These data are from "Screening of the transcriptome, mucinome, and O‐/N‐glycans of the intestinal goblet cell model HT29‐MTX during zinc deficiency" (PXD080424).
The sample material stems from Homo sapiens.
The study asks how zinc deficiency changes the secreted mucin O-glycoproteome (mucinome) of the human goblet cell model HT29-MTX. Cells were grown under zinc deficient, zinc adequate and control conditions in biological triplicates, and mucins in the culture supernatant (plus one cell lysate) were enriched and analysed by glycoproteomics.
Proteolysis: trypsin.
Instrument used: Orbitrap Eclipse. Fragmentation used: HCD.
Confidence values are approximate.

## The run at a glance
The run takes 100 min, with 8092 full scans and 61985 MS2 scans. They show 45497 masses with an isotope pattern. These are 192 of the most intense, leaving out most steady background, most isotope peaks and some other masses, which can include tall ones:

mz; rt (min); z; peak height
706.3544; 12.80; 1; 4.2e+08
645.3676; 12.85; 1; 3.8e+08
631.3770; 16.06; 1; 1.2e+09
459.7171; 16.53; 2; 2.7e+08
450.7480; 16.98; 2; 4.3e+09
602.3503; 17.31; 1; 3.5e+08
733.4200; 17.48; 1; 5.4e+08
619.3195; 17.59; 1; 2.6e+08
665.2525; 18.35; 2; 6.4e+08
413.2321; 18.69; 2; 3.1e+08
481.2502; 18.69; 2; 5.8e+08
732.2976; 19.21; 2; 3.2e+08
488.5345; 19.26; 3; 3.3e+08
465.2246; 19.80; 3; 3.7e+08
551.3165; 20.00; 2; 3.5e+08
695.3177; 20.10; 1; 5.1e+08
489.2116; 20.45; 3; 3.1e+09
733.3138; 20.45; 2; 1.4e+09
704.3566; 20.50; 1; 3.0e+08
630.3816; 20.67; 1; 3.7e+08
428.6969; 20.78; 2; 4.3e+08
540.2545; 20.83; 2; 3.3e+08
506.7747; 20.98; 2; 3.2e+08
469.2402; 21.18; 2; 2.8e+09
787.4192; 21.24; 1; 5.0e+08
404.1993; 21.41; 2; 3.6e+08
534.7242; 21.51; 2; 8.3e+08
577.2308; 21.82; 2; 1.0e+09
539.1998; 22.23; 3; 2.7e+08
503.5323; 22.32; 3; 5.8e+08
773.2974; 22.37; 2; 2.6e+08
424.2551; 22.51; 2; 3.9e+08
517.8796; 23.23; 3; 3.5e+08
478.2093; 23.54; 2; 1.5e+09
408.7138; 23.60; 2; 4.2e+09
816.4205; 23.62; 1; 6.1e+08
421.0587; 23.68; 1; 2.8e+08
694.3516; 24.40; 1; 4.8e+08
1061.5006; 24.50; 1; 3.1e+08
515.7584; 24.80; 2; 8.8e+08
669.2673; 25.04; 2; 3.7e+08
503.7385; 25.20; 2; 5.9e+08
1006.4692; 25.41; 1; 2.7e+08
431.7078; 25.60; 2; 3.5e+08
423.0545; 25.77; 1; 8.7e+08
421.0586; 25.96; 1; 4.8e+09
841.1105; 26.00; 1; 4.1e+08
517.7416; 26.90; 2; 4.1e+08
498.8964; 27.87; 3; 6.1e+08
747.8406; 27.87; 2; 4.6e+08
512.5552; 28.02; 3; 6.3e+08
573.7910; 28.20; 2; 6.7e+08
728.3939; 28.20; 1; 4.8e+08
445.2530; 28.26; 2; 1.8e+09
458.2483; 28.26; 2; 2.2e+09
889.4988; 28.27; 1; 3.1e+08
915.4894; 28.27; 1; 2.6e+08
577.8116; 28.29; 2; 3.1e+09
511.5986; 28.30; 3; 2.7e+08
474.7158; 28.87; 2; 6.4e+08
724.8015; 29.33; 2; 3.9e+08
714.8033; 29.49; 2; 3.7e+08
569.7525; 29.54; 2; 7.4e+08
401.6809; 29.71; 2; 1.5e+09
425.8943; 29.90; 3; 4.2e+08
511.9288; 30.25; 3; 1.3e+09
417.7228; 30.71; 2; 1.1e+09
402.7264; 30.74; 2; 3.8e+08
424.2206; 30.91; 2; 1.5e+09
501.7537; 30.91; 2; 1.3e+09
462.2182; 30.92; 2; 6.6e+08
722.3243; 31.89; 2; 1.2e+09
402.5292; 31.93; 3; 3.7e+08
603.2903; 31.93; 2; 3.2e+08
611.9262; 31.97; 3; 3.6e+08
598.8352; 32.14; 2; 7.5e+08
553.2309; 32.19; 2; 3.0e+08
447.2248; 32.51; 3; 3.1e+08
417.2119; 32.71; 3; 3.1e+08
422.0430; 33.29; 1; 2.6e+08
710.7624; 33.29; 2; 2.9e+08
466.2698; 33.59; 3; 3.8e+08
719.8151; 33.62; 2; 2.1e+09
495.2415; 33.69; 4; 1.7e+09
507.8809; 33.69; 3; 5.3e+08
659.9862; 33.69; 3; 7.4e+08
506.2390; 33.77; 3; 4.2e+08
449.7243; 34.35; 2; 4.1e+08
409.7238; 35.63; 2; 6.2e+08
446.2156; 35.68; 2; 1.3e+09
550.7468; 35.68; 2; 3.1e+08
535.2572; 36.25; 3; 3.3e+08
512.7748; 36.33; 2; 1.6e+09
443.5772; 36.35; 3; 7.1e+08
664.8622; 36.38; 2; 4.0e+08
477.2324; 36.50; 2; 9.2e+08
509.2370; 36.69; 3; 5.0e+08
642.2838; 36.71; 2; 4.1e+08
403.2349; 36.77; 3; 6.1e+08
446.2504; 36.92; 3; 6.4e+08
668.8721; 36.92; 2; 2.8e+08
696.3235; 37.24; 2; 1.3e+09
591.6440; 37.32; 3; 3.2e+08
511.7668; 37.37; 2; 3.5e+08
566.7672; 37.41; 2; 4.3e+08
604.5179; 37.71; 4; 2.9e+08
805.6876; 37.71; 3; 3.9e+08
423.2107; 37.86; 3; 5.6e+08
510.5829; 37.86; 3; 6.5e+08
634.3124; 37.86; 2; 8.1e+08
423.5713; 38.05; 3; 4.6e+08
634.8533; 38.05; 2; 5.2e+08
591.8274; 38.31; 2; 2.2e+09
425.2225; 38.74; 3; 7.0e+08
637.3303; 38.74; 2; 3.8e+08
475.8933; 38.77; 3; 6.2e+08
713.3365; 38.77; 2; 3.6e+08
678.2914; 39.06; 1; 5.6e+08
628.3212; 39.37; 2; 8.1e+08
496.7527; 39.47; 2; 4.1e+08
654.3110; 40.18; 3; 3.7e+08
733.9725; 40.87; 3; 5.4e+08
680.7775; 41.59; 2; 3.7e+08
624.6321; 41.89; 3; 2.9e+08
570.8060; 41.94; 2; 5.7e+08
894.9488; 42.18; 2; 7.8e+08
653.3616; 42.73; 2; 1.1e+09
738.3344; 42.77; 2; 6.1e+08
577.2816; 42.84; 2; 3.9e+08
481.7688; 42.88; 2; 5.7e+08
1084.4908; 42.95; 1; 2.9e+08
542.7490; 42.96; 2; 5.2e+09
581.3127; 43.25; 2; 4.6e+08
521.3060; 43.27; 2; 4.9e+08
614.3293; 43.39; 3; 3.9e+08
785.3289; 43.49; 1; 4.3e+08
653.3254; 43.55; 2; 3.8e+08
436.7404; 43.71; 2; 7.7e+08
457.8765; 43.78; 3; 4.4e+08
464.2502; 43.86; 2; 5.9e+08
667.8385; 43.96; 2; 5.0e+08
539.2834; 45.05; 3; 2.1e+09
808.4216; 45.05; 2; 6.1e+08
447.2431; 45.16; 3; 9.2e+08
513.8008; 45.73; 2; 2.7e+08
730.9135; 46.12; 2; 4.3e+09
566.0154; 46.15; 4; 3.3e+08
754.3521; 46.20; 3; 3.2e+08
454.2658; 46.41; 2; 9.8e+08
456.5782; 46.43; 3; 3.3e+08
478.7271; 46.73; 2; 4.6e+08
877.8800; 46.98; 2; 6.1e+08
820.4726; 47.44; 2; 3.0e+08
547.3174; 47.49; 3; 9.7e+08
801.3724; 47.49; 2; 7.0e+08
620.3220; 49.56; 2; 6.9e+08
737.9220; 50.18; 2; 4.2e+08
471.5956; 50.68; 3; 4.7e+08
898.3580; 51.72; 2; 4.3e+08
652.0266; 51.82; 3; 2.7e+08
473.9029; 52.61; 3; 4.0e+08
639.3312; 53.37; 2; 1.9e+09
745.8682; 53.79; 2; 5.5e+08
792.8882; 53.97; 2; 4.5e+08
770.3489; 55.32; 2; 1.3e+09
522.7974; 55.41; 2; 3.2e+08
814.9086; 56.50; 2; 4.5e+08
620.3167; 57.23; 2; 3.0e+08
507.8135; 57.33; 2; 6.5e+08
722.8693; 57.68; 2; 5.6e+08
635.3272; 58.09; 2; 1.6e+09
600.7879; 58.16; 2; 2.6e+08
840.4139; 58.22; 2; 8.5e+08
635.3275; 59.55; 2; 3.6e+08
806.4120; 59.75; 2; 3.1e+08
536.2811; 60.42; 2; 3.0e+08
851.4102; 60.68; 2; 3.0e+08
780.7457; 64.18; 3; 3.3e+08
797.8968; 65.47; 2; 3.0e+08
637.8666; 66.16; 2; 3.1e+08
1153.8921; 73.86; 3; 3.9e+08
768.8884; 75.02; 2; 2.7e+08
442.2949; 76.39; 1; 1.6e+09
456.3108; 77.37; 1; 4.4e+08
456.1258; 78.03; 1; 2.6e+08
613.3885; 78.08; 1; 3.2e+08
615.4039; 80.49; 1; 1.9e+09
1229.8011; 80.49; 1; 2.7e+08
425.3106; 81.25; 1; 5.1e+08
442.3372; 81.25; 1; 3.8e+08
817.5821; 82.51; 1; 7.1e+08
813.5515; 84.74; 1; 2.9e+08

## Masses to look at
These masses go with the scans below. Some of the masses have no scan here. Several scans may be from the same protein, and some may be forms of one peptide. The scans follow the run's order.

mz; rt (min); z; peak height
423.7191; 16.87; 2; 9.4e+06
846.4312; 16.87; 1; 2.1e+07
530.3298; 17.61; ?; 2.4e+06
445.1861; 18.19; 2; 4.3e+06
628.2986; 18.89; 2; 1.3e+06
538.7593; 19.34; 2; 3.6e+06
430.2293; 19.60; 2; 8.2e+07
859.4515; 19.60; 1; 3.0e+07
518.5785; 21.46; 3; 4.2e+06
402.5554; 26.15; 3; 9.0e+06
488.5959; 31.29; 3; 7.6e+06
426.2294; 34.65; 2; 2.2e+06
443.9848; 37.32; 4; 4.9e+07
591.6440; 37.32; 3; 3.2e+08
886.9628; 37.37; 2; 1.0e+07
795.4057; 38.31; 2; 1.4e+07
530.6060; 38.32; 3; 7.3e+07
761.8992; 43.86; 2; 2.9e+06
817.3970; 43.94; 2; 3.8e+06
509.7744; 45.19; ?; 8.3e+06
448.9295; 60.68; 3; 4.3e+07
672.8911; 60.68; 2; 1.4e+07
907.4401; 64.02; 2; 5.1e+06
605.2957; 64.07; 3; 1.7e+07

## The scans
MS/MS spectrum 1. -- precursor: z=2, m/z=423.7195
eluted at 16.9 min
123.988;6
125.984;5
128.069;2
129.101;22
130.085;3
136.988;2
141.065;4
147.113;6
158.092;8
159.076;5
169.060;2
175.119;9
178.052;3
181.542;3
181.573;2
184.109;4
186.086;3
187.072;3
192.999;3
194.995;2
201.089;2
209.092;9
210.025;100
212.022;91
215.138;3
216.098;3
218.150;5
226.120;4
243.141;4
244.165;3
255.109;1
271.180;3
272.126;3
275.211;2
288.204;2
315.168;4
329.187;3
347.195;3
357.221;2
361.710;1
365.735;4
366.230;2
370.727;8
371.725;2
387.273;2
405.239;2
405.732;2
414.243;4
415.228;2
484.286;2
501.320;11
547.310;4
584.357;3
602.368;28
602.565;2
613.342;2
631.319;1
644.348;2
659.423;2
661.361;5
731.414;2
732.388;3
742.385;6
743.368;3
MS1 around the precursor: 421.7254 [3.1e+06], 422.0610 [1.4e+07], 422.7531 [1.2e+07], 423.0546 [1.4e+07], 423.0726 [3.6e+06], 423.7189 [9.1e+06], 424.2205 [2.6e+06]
Matches:
#1 NANSLEAK - probable
Protein: Matrilysin (MMP7, P09237)
Assignments: 129.101 y1-H2O, 158.092 a2, 147.113 y1, 218.150 y2, 661.361 y6, 547.310 y5, 186.086 b2, 130.085 y1-NH3, 329.187 y3-H2O, 347.195 y3, 732.388 y7, 169.060 b2-NH3

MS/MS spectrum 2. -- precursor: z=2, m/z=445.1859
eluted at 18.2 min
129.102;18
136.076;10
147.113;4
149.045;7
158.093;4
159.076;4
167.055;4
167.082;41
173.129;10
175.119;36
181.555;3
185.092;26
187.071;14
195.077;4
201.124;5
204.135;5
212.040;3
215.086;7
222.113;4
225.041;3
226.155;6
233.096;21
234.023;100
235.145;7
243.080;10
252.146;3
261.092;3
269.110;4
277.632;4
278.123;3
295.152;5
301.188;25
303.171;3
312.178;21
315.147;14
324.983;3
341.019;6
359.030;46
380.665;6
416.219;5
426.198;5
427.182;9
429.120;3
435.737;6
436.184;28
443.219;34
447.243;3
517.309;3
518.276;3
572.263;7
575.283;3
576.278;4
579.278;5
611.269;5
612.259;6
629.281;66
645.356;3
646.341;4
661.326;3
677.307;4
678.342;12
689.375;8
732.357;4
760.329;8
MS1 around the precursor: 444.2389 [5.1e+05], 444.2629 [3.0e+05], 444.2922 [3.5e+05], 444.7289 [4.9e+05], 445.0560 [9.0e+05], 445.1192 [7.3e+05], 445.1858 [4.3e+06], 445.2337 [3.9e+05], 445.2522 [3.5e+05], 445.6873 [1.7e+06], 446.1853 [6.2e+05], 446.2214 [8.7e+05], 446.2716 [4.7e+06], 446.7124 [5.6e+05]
Matches:
#1 EMGEMHR - secure
Protein: Epithelial cell adhesion molecule (EPCAM, P16422)
Assignments: 629.281 y5, 175.119 y1, 443.219 y3, 436.184 parent-H2O 2+, 312.178 y2, 233.096 a2, 315.147 y5 2+, 243.080 b2-H2O, 760.329 y6, 572.263 y4, 380.665 y6 2+, 612.259 y5-NH3, 295.152 y2-NH3, 611.269 y5-H2O, 426.198 y3-NH3, 158.093 y1-NH3, 277.632 y4-H2O 2+, 261.092 b2, 278.123 y4-NH3 2+

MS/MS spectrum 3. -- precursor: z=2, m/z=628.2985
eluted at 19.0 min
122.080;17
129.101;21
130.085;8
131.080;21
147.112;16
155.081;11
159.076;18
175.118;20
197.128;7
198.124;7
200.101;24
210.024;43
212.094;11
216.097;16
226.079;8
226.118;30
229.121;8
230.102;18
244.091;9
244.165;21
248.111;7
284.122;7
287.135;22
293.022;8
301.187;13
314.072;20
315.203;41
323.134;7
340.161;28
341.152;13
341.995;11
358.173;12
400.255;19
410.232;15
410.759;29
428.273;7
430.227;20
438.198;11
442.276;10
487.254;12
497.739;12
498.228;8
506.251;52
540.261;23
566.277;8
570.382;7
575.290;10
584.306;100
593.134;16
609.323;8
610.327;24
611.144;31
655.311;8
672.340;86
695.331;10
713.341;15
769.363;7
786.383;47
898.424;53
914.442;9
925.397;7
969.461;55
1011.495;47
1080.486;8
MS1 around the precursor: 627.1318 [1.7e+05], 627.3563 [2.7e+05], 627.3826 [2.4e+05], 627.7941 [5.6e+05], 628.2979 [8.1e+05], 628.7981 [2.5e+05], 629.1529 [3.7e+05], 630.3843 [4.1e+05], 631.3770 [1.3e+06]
Matches:
#1 SAQAGQEPGPGEK - secure
Protein: Ras-related protein Rab-25 (RAB25, P57735)
Assignments: 584.306 y6, 969.461 y10, 898.424 y9, 340.161 b4-H2O, 540.261 y11-H2O 2+, 287.135 b3, 129.101 y1-H2O, 131.080 a2, 430.227 y4, 159.076 b2, 147.112 y1, 713.341 y7, 341.152 b4-NH3, 358.173 b4, 487.254 y5, 438.198 int. PGPGE, 695.331 y7-H2O, 1080.486 y11-NH3, 130.085 y1-NH3, 769.363 b8, 284.122 int. EPG

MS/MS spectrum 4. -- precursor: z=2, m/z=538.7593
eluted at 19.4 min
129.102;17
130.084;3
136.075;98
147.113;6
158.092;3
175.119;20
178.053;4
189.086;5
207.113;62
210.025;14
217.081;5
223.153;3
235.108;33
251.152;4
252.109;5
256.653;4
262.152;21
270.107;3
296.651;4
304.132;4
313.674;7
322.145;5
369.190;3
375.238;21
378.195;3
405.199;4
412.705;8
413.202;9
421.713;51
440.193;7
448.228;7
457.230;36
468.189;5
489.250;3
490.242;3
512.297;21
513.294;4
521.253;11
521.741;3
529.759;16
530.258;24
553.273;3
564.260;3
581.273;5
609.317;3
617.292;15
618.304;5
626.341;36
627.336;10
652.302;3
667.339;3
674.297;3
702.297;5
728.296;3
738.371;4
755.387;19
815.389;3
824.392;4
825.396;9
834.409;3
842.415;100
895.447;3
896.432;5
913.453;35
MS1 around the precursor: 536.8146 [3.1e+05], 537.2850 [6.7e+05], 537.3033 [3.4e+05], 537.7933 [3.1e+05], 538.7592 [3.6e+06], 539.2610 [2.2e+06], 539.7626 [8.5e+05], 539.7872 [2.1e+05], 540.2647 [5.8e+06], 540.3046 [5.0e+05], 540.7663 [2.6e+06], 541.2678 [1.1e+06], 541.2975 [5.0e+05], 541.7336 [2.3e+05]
Matches:
#1 YASENHLSR - secure
Protein: Transmembrane 4 L6 family member 1 (TM4SF1, P30408)
Assignments: 842.415 y7, 136.075 imm. Y, 207.113 a2, 421.713 y7 2+, 457.230 y8 2+, 626.341 y5, 913.453 y8, 235.108 b2, 512.297 y4, 262.152 y2, 375.238 y3, 175.119 y1, 755.387 y6, 529.759 parent-H2O 2+, 413.202 y7-NH3 2+, 825.396 y7-NH3, 412.705 y7-H2O 2+, 448.228 y8-H2O 2+, 313.674 y5 2+, 702.297 b6, 217.081 int. SE, 322.145 b3, 189.086 int. SE-CO, 252.109 int. NH, 896.432 y8-NH3, 468.189 int. SENH, 304.132 b3-H2O, 256.653 y4 2+, 251.152 int. HL, 895.447 y8-H2O, 158.092 y1-NH3, 674.297 a6, 609.317 y5-NH3, 378.195 y6 2+, 369.190 y6-H2O 2+

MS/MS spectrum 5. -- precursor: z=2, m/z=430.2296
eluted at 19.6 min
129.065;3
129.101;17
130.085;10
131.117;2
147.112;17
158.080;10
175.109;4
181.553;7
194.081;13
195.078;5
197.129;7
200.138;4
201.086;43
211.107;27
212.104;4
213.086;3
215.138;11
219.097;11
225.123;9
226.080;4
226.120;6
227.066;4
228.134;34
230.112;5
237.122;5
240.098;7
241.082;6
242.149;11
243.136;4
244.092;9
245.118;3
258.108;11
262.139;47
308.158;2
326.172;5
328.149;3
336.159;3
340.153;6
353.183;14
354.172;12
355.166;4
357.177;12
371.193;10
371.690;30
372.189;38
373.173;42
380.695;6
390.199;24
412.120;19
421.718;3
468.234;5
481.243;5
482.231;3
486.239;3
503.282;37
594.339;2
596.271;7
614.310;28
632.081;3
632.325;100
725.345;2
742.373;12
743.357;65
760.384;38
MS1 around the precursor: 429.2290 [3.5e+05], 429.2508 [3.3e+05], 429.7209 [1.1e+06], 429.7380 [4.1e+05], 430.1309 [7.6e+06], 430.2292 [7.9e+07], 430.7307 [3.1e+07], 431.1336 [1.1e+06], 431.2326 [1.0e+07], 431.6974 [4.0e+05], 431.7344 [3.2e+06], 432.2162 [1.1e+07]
Matches:
#1 VQELQDK - secure
Protein: Apolipoprotein A-I (APOA1, P15497, Bos taurus), a common contaminant
Assignments: 632.325 y5, 743.357 y6-NH3, 262.139 y2, 373.173 y3-NH3, 760.384 y6, 372.189 y3-H2O, 503.282 y4, 228.134 b2, 371.690 y6-H2O 2+, 614.310 y5-H2O, 211.107 b2-NH3, 390.199 y3, 147.112 y1, 129.101 y1-H2O, 353.183 int. QEL-H2O, 742.373 y6-H2O, 357.177 b3, 242.149 int. LQ, 258.108 int. QE, 371.193 int. QEL, 130.085 y1-NH3, 244.092 int. QD, 240.098 int. QE-H2O, 380.695 y6 2+, 340.153 b3-NH3, 230.112 int. QE-CO, 243.136 y4-H2O 2+, 200.138 a2, 421.718 parent-NH3 2+

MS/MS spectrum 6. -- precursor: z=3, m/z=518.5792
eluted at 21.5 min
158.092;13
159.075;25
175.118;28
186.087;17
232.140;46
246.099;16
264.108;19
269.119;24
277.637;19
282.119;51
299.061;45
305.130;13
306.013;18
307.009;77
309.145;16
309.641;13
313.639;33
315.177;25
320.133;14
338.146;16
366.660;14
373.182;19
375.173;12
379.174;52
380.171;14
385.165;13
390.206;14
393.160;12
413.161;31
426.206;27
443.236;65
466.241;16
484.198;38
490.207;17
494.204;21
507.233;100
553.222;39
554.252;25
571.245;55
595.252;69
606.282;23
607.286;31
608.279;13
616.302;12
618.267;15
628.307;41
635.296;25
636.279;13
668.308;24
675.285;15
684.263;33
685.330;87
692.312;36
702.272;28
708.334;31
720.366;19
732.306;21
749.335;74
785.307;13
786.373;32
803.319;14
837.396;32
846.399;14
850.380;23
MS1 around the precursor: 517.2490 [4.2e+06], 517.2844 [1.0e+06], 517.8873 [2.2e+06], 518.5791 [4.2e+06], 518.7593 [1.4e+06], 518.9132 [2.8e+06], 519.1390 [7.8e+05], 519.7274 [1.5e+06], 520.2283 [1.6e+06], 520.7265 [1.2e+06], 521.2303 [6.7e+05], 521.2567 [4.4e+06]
Matches:
#1 RTDKDTEITCSER - probable
Protein: Epithelial cell adhesion molecule (EPCAM, P16422)
Assignments: 595.252 y5, 708.334 y6, 175.118 y1, 494.204 y4, 373.182 b3, 846.399 b7, 158.092 y1-NH3, 616.302 b5

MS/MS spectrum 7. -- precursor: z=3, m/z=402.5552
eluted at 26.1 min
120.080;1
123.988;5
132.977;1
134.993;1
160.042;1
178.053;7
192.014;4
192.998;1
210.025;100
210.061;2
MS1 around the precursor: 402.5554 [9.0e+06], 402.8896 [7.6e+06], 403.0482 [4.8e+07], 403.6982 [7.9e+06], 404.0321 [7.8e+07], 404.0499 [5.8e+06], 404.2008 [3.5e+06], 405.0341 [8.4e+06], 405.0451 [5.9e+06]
Matches:
#1 VFAENKEIQK - uncertain
Protein: Anterior gradient protein 2 homolog (AGR2, O95994), if the peptide is right
Assignments: 120.080 imm. F

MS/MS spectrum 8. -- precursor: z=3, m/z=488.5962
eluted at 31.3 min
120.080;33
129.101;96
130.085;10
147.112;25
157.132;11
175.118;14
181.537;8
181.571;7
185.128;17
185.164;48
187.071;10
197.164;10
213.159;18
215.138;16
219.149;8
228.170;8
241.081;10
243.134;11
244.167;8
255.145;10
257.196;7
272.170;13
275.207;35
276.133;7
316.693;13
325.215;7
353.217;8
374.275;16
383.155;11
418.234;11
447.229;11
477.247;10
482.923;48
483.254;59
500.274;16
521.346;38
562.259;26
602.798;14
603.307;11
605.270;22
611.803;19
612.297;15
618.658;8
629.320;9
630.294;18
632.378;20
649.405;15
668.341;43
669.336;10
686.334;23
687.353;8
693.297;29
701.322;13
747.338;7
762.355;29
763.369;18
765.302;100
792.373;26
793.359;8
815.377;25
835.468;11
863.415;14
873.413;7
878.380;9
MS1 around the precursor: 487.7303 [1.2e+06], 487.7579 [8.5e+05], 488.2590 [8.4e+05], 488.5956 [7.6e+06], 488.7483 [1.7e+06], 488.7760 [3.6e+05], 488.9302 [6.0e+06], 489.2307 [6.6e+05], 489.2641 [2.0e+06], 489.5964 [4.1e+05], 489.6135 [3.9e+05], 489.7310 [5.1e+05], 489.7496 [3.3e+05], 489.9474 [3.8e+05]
Matches:
#1 KLEEEGEQFVKK - secure
Protein: Sterol carrier protein 2 (SCP2, P22307)
Assignments: 129.101 y1-H2O, 483.254 b4-NH3, 482.923 parent-NH3 3+, 668.341 y11 2+, 521.346 y4, 275.207 y2, 120.080 imm. F, 147.112 y1, 815.377 b7, 686.334 b6, 632.378 y5-NH3, 611.803 y10 2+, 500.274 b4, 374.275 y3, 215.138 int. LE-CO, 612.297 b5-NH3, 649.405 y5, 602.798 y10-H2O 2+, 316.693 y5-NH3 2+, 835.468 y7, 243.134 int. LE, 418.234 y7 2+, 130.085 y1-NH3, 187.071 int. EG, 629.320 b5, 228.170 int. VK, 353.217 b3-H2O, 276.133 int. QF, 257.196 y2-H2O

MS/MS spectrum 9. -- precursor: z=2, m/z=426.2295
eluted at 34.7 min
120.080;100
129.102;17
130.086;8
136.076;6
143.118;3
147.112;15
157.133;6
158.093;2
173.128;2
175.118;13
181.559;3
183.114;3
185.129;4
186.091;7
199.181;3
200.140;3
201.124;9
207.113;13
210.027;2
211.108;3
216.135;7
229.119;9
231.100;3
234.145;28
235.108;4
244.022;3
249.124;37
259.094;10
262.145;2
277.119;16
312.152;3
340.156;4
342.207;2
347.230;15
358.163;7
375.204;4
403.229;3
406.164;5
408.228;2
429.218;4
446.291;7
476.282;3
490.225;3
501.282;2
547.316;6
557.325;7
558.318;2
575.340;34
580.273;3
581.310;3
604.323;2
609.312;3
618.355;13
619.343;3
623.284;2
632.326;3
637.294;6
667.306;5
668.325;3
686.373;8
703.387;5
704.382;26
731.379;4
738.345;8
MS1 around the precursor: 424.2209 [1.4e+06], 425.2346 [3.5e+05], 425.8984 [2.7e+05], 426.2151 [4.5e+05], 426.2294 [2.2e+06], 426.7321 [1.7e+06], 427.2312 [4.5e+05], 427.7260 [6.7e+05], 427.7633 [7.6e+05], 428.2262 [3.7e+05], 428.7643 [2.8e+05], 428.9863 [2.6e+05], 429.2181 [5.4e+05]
Matches:
#1 FEEVLSK - secure
Protein: Protein Niban 2 (NIBAN2, Q96TA1) (or a close relative)
Assignments: 120.080 imm. F, 249.124 a2, 575.340 y5, 234.145 y2, 704.382 y6, 129.102 y1-H2O, 277.119 b2, 147.112 y1, 347.230 y3, 259.094 int. EE, 201.124 int. LS, 229.119 int. EV, 686.373 y6-H2O, 130.086 y1-NH3, 216.135 y2-H2O, 557.325 y5-H2O, 446.291 y4, 358.163 int. EEV, 406.164 b3, 211.108 int. EV-H2O, 183.114 int. LS-H2O, 173.128 int. LS-CO, 558.318 y5-NH3

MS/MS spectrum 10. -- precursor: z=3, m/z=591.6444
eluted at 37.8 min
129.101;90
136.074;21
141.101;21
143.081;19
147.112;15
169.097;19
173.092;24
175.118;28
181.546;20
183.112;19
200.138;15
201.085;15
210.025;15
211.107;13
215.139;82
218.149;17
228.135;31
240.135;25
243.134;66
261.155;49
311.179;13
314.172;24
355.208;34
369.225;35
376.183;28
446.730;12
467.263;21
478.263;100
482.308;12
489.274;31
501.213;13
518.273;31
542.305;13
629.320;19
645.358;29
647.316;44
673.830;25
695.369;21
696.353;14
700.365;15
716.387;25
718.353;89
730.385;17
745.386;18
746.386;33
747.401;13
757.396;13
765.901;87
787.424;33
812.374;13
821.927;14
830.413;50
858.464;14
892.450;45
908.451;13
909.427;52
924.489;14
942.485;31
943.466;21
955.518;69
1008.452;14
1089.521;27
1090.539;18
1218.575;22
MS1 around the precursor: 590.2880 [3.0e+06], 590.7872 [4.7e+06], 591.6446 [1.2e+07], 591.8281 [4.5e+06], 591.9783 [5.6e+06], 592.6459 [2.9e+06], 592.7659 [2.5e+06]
Matches:
#1 LEALKEGGGSLAEYHAK - secure
Protein: Apolipoprotein A-I (APOA1, P15497, Bos taurus), a common contaminant
Assignments: 129.101 y1-H2O, 718.353 y6, 765.901 y15 2+, 215.139 a2, 243.134 b2, 830.413 y16 2+, 647.316 y5, 355.208 y3, 942.485 b10, 518.273 y4, 1089.521 y11, 673.830 y13 2+, 314.172 b3, 1218.575 y12, 136.074 imm. Y, 730.385 y14 2+, 218.149 y2, 200.138 y2-H2O, 147.112 y1, 924.489 b10-H2O, 757.396 y15-NH3 2+

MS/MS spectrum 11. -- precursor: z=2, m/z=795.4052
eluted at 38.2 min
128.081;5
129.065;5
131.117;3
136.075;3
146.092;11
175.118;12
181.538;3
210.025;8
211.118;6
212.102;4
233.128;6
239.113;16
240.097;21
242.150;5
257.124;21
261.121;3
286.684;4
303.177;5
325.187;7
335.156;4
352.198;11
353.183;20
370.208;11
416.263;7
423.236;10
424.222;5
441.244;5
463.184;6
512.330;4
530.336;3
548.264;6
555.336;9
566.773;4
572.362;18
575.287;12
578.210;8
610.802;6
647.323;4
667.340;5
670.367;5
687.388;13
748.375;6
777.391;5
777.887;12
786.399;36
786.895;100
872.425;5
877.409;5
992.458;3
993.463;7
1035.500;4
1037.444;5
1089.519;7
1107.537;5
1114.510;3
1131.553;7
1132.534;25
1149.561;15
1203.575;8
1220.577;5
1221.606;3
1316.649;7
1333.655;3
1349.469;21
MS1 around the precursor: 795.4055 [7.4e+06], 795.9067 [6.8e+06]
Matches:
#1 QQLAPYSDDLRQR - secure
Protein: Apolipoprotein A-I (APOA1, P15497, Bos taurus), a common contaminant
Assignments: 786.895 parent-NH3 2+, 786.399 parent-H2O 2+, 1132.534 y9-NH3, 257.124 b2, 240.097 b2-NH3, 353.183 b3-NH3, 572.362 y4, 239.113 b2-H2O, 1149.561 y9, 687.388 y5, 175.118 y1, 575.287 y9 2+, 352.198 b3-H2O, 370.208 b3, 423.236 b4-H2O, 555.336 y4-NH3, 1203.575 y10-NH3, 578.210 int. PYSDD, 1316.649 y11-NH3, 233.128 int. PY-CO, 610.802 y10 2+, 463.184 int. PYSD, 872.425 y7-NH3, 303.177 y2, 242.150 int. QL, 424.222 b4-NH3, 670.367 y5-NH3, 667.340 y11 2+, 441.244 b4, 566.773 y9-NH3 2+, 1114.510 b10-NH3, 261.121 int. PY, 136.075 imm. Y

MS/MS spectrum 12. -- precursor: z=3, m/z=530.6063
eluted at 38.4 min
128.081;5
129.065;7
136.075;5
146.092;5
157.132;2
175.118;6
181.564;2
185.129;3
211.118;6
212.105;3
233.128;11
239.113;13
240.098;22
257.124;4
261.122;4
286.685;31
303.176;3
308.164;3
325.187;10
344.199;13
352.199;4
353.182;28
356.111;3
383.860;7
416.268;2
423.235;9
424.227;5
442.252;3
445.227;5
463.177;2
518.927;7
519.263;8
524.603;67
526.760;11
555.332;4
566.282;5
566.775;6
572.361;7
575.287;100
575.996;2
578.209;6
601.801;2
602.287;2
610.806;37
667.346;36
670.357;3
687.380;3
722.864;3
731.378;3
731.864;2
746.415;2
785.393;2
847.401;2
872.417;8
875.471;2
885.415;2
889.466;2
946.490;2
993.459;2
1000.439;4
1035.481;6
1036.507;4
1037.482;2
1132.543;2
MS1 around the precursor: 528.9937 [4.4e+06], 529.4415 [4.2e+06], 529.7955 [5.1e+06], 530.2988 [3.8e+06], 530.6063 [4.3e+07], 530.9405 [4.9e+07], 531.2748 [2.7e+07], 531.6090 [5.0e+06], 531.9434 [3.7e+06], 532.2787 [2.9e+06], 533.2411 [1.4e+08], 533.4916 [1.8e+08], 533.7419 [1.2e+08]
The same neutral mass as scan 11, at another charge and at about the same time. Recurring here: scan 11's b2, y1, y2, y4, y5, y9 2+, y10 2+ and y11 2+.
Matches:
#1 QQLAPYSDDLRQR - secure
Protein: Apolipoprotein A-I (APOA1, P15497, Bos taurus), a common contaminant
Assignments: 575.287 y9 2+, 524.603 parent-H2O 3+, 610.806 y10 2+, 667.346 y11 2+, 286.685 y4 2+, 353.182 b3-NH3, 240.098 b2-NH3, 344.199 y5 2+, 239.113 b2-H2O, 526.760 y8 2+, 233.128 int. PY-CO, 423.235 b4-H2O, 872.417 y7-NH3, 572.361 y4, 566.775 y9-NH3 2+, 578.209 int. PYSDD, 175.118 y1, 1035.481 y8-NH3, 136.075 imm. Y, 445.227 y7 2+, 566.282 y9-H2O 2+, 257.124 b2, 352.199 b3-H2O, 1000.439 b9-H2O, 261.122 int. PY, 555.332 y4-NH3, 722.864 y12-NH3 2+, 303.176 y2, 731.378 y12 2+, 442.252 y3-NH3, 185.129 int. LA, 687.380 y5, 670.357 y5-NH3, 785.393 y6-NH3, 157.132 int. LA-CO, 602.287 y10-NH3 2+, 885.415 b8-H2O, 601.801 y10-H2O 2+, 1132.543 y9-NH3

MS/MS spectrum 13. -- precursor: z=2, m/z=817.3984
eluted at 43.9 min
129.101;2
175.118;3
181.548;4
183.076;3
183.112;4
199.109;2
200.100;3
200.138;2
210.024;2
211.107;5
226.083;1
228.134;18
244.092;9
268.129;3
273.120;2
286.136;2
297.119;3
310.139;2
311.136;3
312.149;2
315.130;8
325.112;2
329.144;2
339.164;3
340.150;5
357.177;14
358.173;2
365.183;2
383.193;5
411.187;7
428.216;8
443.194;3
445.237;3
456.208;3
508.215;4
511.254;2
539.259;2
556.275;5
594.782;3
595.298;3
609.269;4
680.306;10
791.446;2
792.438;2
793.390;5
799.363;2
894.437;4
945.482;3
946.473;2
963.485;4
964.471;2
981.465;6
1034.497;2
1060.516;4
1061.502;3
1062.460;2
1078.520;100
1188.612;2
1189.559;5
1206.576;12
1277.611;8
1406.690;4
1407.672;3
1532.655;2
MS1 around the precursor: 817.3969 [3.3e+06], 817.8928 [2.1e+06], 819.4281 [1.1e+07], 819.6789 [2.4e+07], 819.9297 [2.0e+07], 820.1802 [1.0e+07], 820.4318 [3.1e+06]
Matches:
#1 LNEAQPSTIATSMRD - secure
Protein: Eukaryotic translation initiation factor 6 (EIF6, P56537)
Assignments: 1078.520 y10, 228.134 b2, 357.177 b3, 1206.576 y11, 680.306 y6, 244.092 int. NE, 1277.611 y12, 315.130 int. NEA, 428.216 b4, 411.187 b4-NH3, 981.465 y9, 340.150 b3-NH3, 211.107 b2-NH3, 556.275 b5, 793.390 y7, 1189.559 y11-NH3, 609.269 y5, 1060.516 y10-H2O, 894.437 y8, 508.215 y4, 1061.502 y10-NH3, 297.119 int. NEA-H2O, 594.782 y11-H2O 2+, 311.136 int. EAQ-H2O, 339.164 b3-H2O, 329.144 int. EAQ, 200.138 a2, 273.120 y2-NH3, 226.083 int. NE-H2O

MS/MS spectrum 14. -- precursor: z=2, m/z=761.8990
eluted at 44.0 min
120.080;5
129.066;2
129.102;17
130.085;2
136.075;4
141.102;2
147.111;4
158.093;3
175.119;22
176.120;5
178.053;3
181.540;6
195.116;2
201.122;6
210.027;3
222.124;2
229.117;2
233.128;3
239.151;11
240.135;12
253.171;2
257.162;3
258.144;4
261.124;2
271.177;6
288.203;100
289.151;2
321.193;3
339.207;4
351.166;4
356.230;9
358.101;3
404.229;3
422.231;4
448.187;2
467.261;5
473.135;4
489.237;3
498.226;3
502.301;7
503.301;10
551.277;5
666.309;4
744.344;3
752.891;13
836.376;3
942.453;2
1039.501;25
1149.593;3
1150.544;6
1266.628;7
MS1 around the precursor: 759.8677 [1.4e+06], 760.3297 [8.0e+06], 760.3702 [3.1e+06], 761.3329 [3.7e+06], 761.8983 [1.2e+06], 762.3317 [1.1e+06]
Matches:
#1 QKVQPYLDEFQK - secure
Protein: Apolipoprotein A-I (APOA1, P15497, Bos taurus), a common contaminant
Assignments: 1039.501 y8, 129.102 y1-H2O, 752.891 parent-H2O 2+, 240.135 b2-NH3, 239.151 b2-H2O, 356.230 b3, 1266.628 y10, 1150.544 y9-NH3, 551.277 y4, 120.080 imm. F, 467.261 b4-NH3, 258.144 y2-NH3, 136.075 imm. Y, 422.231 y3, 666.309 y5, 339.207 b3-NH3, 147.111 y1, 404.229 y3-H2O, 257.162 b2, 942.453 y7, 130.085 y1-NH3

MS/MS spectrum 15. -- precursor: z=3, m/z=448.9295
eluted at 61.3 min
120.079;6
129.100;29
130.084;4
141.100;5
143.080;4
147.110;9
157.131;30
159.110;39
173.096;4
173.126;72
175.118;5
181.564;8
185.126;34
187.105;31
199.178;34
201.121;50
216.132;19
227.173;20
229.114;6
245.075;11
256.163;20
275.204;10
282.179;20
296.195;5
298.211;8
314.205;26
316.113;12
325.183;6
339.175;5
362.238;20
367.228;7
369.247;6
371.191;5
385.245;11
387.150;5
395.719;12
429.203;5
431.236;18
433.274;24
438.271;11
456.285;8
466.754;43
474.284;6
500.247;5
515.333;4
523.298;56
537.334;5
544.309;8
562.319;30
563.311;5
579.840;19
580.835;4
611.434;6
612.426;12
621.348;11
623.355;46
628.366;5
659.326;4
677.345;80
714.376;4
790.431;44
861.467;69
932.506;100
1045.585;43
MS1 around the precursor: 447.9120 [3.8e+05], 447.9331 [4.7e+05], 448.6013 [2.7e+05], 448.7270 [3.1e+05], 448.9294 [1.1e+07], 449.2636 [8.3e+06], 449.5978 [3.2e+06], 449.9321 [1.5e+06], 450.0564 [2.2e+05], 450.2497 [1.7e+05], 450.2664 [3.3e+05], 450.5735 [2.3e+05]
Matches:
#1 VSILAAIDEASKK - secure
Protein: Apolipoprotein A-I (APOA1, P15497, Bos taurus), a common contaminant
Assignments: 932.506 y9, 677.345 y6, 861.467 y8, 523.298 y10 2+, 201.121 int. SI, 623.355 y12 2+, 790.431 y7, 1045.585 y10, 466.754 y9 2+, 159.110 a2, 185.126 int. LA, 199.178 int. IL-CO, 187.105 b2, 562.319 y5, 157.131 int. LA-CO, 314.205 int. SIL, 433.274 y4, 256.163 int. LAA, 227.173 int. IL, 282.179 b3-H2O, 362.238 y3, 216.132 int. SK, 579.840 y11 2+, 431.236 y8 2+, 316.113 int. DEA, 395.719 y7 2+, 385.245 int. SILA, 245.075 int. DE, 275.204 y2, 147.110 y1, 298.211 int. ILA, 544.309 y5-H2O, 369.247 int. ILAA, 371.191 int. AAID, 339.175 y6 2+, 296.195 int. SIL-H2O, 537.334 b6-H2O, 659.326 y6-H2O, 130.084 y1-NH3, 143.080 int. AA

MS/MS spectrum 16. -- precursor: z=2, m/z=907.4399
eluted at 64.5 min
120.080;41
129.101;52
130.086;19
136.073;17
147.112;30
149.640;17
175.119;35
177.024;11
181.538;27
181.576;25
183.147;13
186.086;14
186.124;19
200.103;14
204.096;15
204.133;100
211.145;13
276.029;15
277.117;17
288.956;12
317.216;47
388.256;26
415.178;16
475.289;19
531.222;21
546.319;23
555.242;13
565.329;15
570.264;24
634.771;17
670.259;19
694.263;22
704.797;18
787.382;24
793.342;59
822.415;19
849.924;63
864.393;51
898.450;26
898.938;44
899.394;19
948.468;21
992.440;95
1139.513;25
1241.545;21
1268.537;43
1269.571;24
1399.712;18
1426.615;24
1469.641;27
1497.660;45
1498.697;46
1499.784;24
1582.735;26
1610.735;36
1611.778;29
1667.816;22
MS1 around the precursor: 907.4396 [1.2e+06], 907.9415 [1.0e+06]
Matches:
#1 DSGRDYVAQFEASALGK - secure
Protein: Apolipoprotein A-I (APOA1, P15497, Bos taurus), a common contaminant
Assignments: 204.133 y2, 992.440 b9, 849.924 y16 2+, 793.342 b7, 129.101 y1-H2O, 864.393 b8, 317.216 y3, 1497.660 b14, 898.938 parent-NH3 2+, 1268.537 b11, 120.080 imm. F, 1610.735 b15, 147.112 y1, 388.256 y4, 1582.735 a15, 898.450 parent-H2O 2+, 1139.513 b10, 1426.615 b13, 570.264 b10 2+, 546.319 y6, 531.222 b5, 475.289 y5, 186.124 y2-H2O, 130.086 y1-NH3, 704.797 b13-H2O 2+, 634.771 b11 2+, 277.117 int. FE, 200.103 int. AQ

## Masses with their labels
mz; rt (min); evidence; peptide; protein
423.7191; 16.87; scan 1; NANSLEAK; MMP7
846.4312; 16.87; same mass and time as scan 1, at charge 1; NANSLEAK; MMP7
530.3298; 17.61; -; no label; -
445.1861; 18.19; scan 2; EMGEMHR; EPCAM
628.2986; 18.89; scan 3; SAQAGQEPGPGEK; RAB25
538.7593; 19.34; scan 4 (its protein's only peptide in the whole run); YASENHLSR; TM4SF1 (rests on one peptide)
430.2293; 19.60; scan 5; VQELQDK; APOA1 of Bos taurus, a contaminant
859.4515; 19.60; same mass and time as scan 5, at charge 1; VQELQDK; APOA1 of Bos taurus, a contaminant
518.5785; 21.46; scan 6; RTDKDTEITCSER; EPCAM
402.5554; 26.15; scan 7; VFAENKEIQK (uncertain); AGR2, if the peptide is right
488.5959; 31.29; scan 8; KLEEEGEQFVKK; SCP2
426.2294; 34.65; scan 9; FEEVLSK; NIBAN2 (or a close relative)
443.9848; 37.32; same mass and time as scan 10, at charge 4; LEALKEGGGSLAEYHAK; APOA1 of Bos taurus, a contaminant
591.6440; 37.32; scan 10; LEALKEGGGSLAEYHAK; APOA1 of Bos taurus, a contaminant
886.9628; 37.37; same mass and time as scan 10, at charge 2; LEALKEGGGSLAEYHAK; APOA1 of Bos taurus, a contaminant
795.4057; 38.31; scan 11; QQLAPYSDDLRQR; APOA1 of Bos taurus, a contaminant
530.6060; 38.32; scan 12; QQLAPYSDDLRQR; APOA1 of Bos taurus, a contaminant
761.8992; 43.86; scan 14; QKVQPYLDEFQK; APOA1 of Bos taurus, a contaminant
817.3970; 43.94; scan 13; LNEAQPSTIATSMRD; EIF6
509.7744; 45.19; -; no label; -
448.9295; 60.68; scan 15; VSILAAIDEASKK; APOA1 of Bos taurus, a contaminant
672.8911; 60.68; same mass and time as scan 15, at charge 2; VSILAAIDEASKK; APOA1 of Bos taurus, a contaminant
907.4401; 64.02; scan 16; DSGRDYVAQFEASALGK; APOA1 of Bos taurus, a contaminant
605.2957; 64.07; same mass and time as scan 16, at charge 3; DSGRDYVAQFEASALGK; APOA1 of Bos taurus, a contaminant

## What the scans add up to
- Scans 2 and 6: 2 peptides of Epithelial cell adhesion molecule (EPCAM, P16422). These scans cover residues 126-138 and 304-310 of its 314 residues.
- Scans 5, 10, 11, 12, 14, 15 and 16: 6 peptides of Apolipoprotein A-I (APOA1, P15497, Bos taurus), a common contaminant. These scans cover residues 47-63, 118-129, 157-163, 184-196, 201-217 and 249-261 of its 265 residues.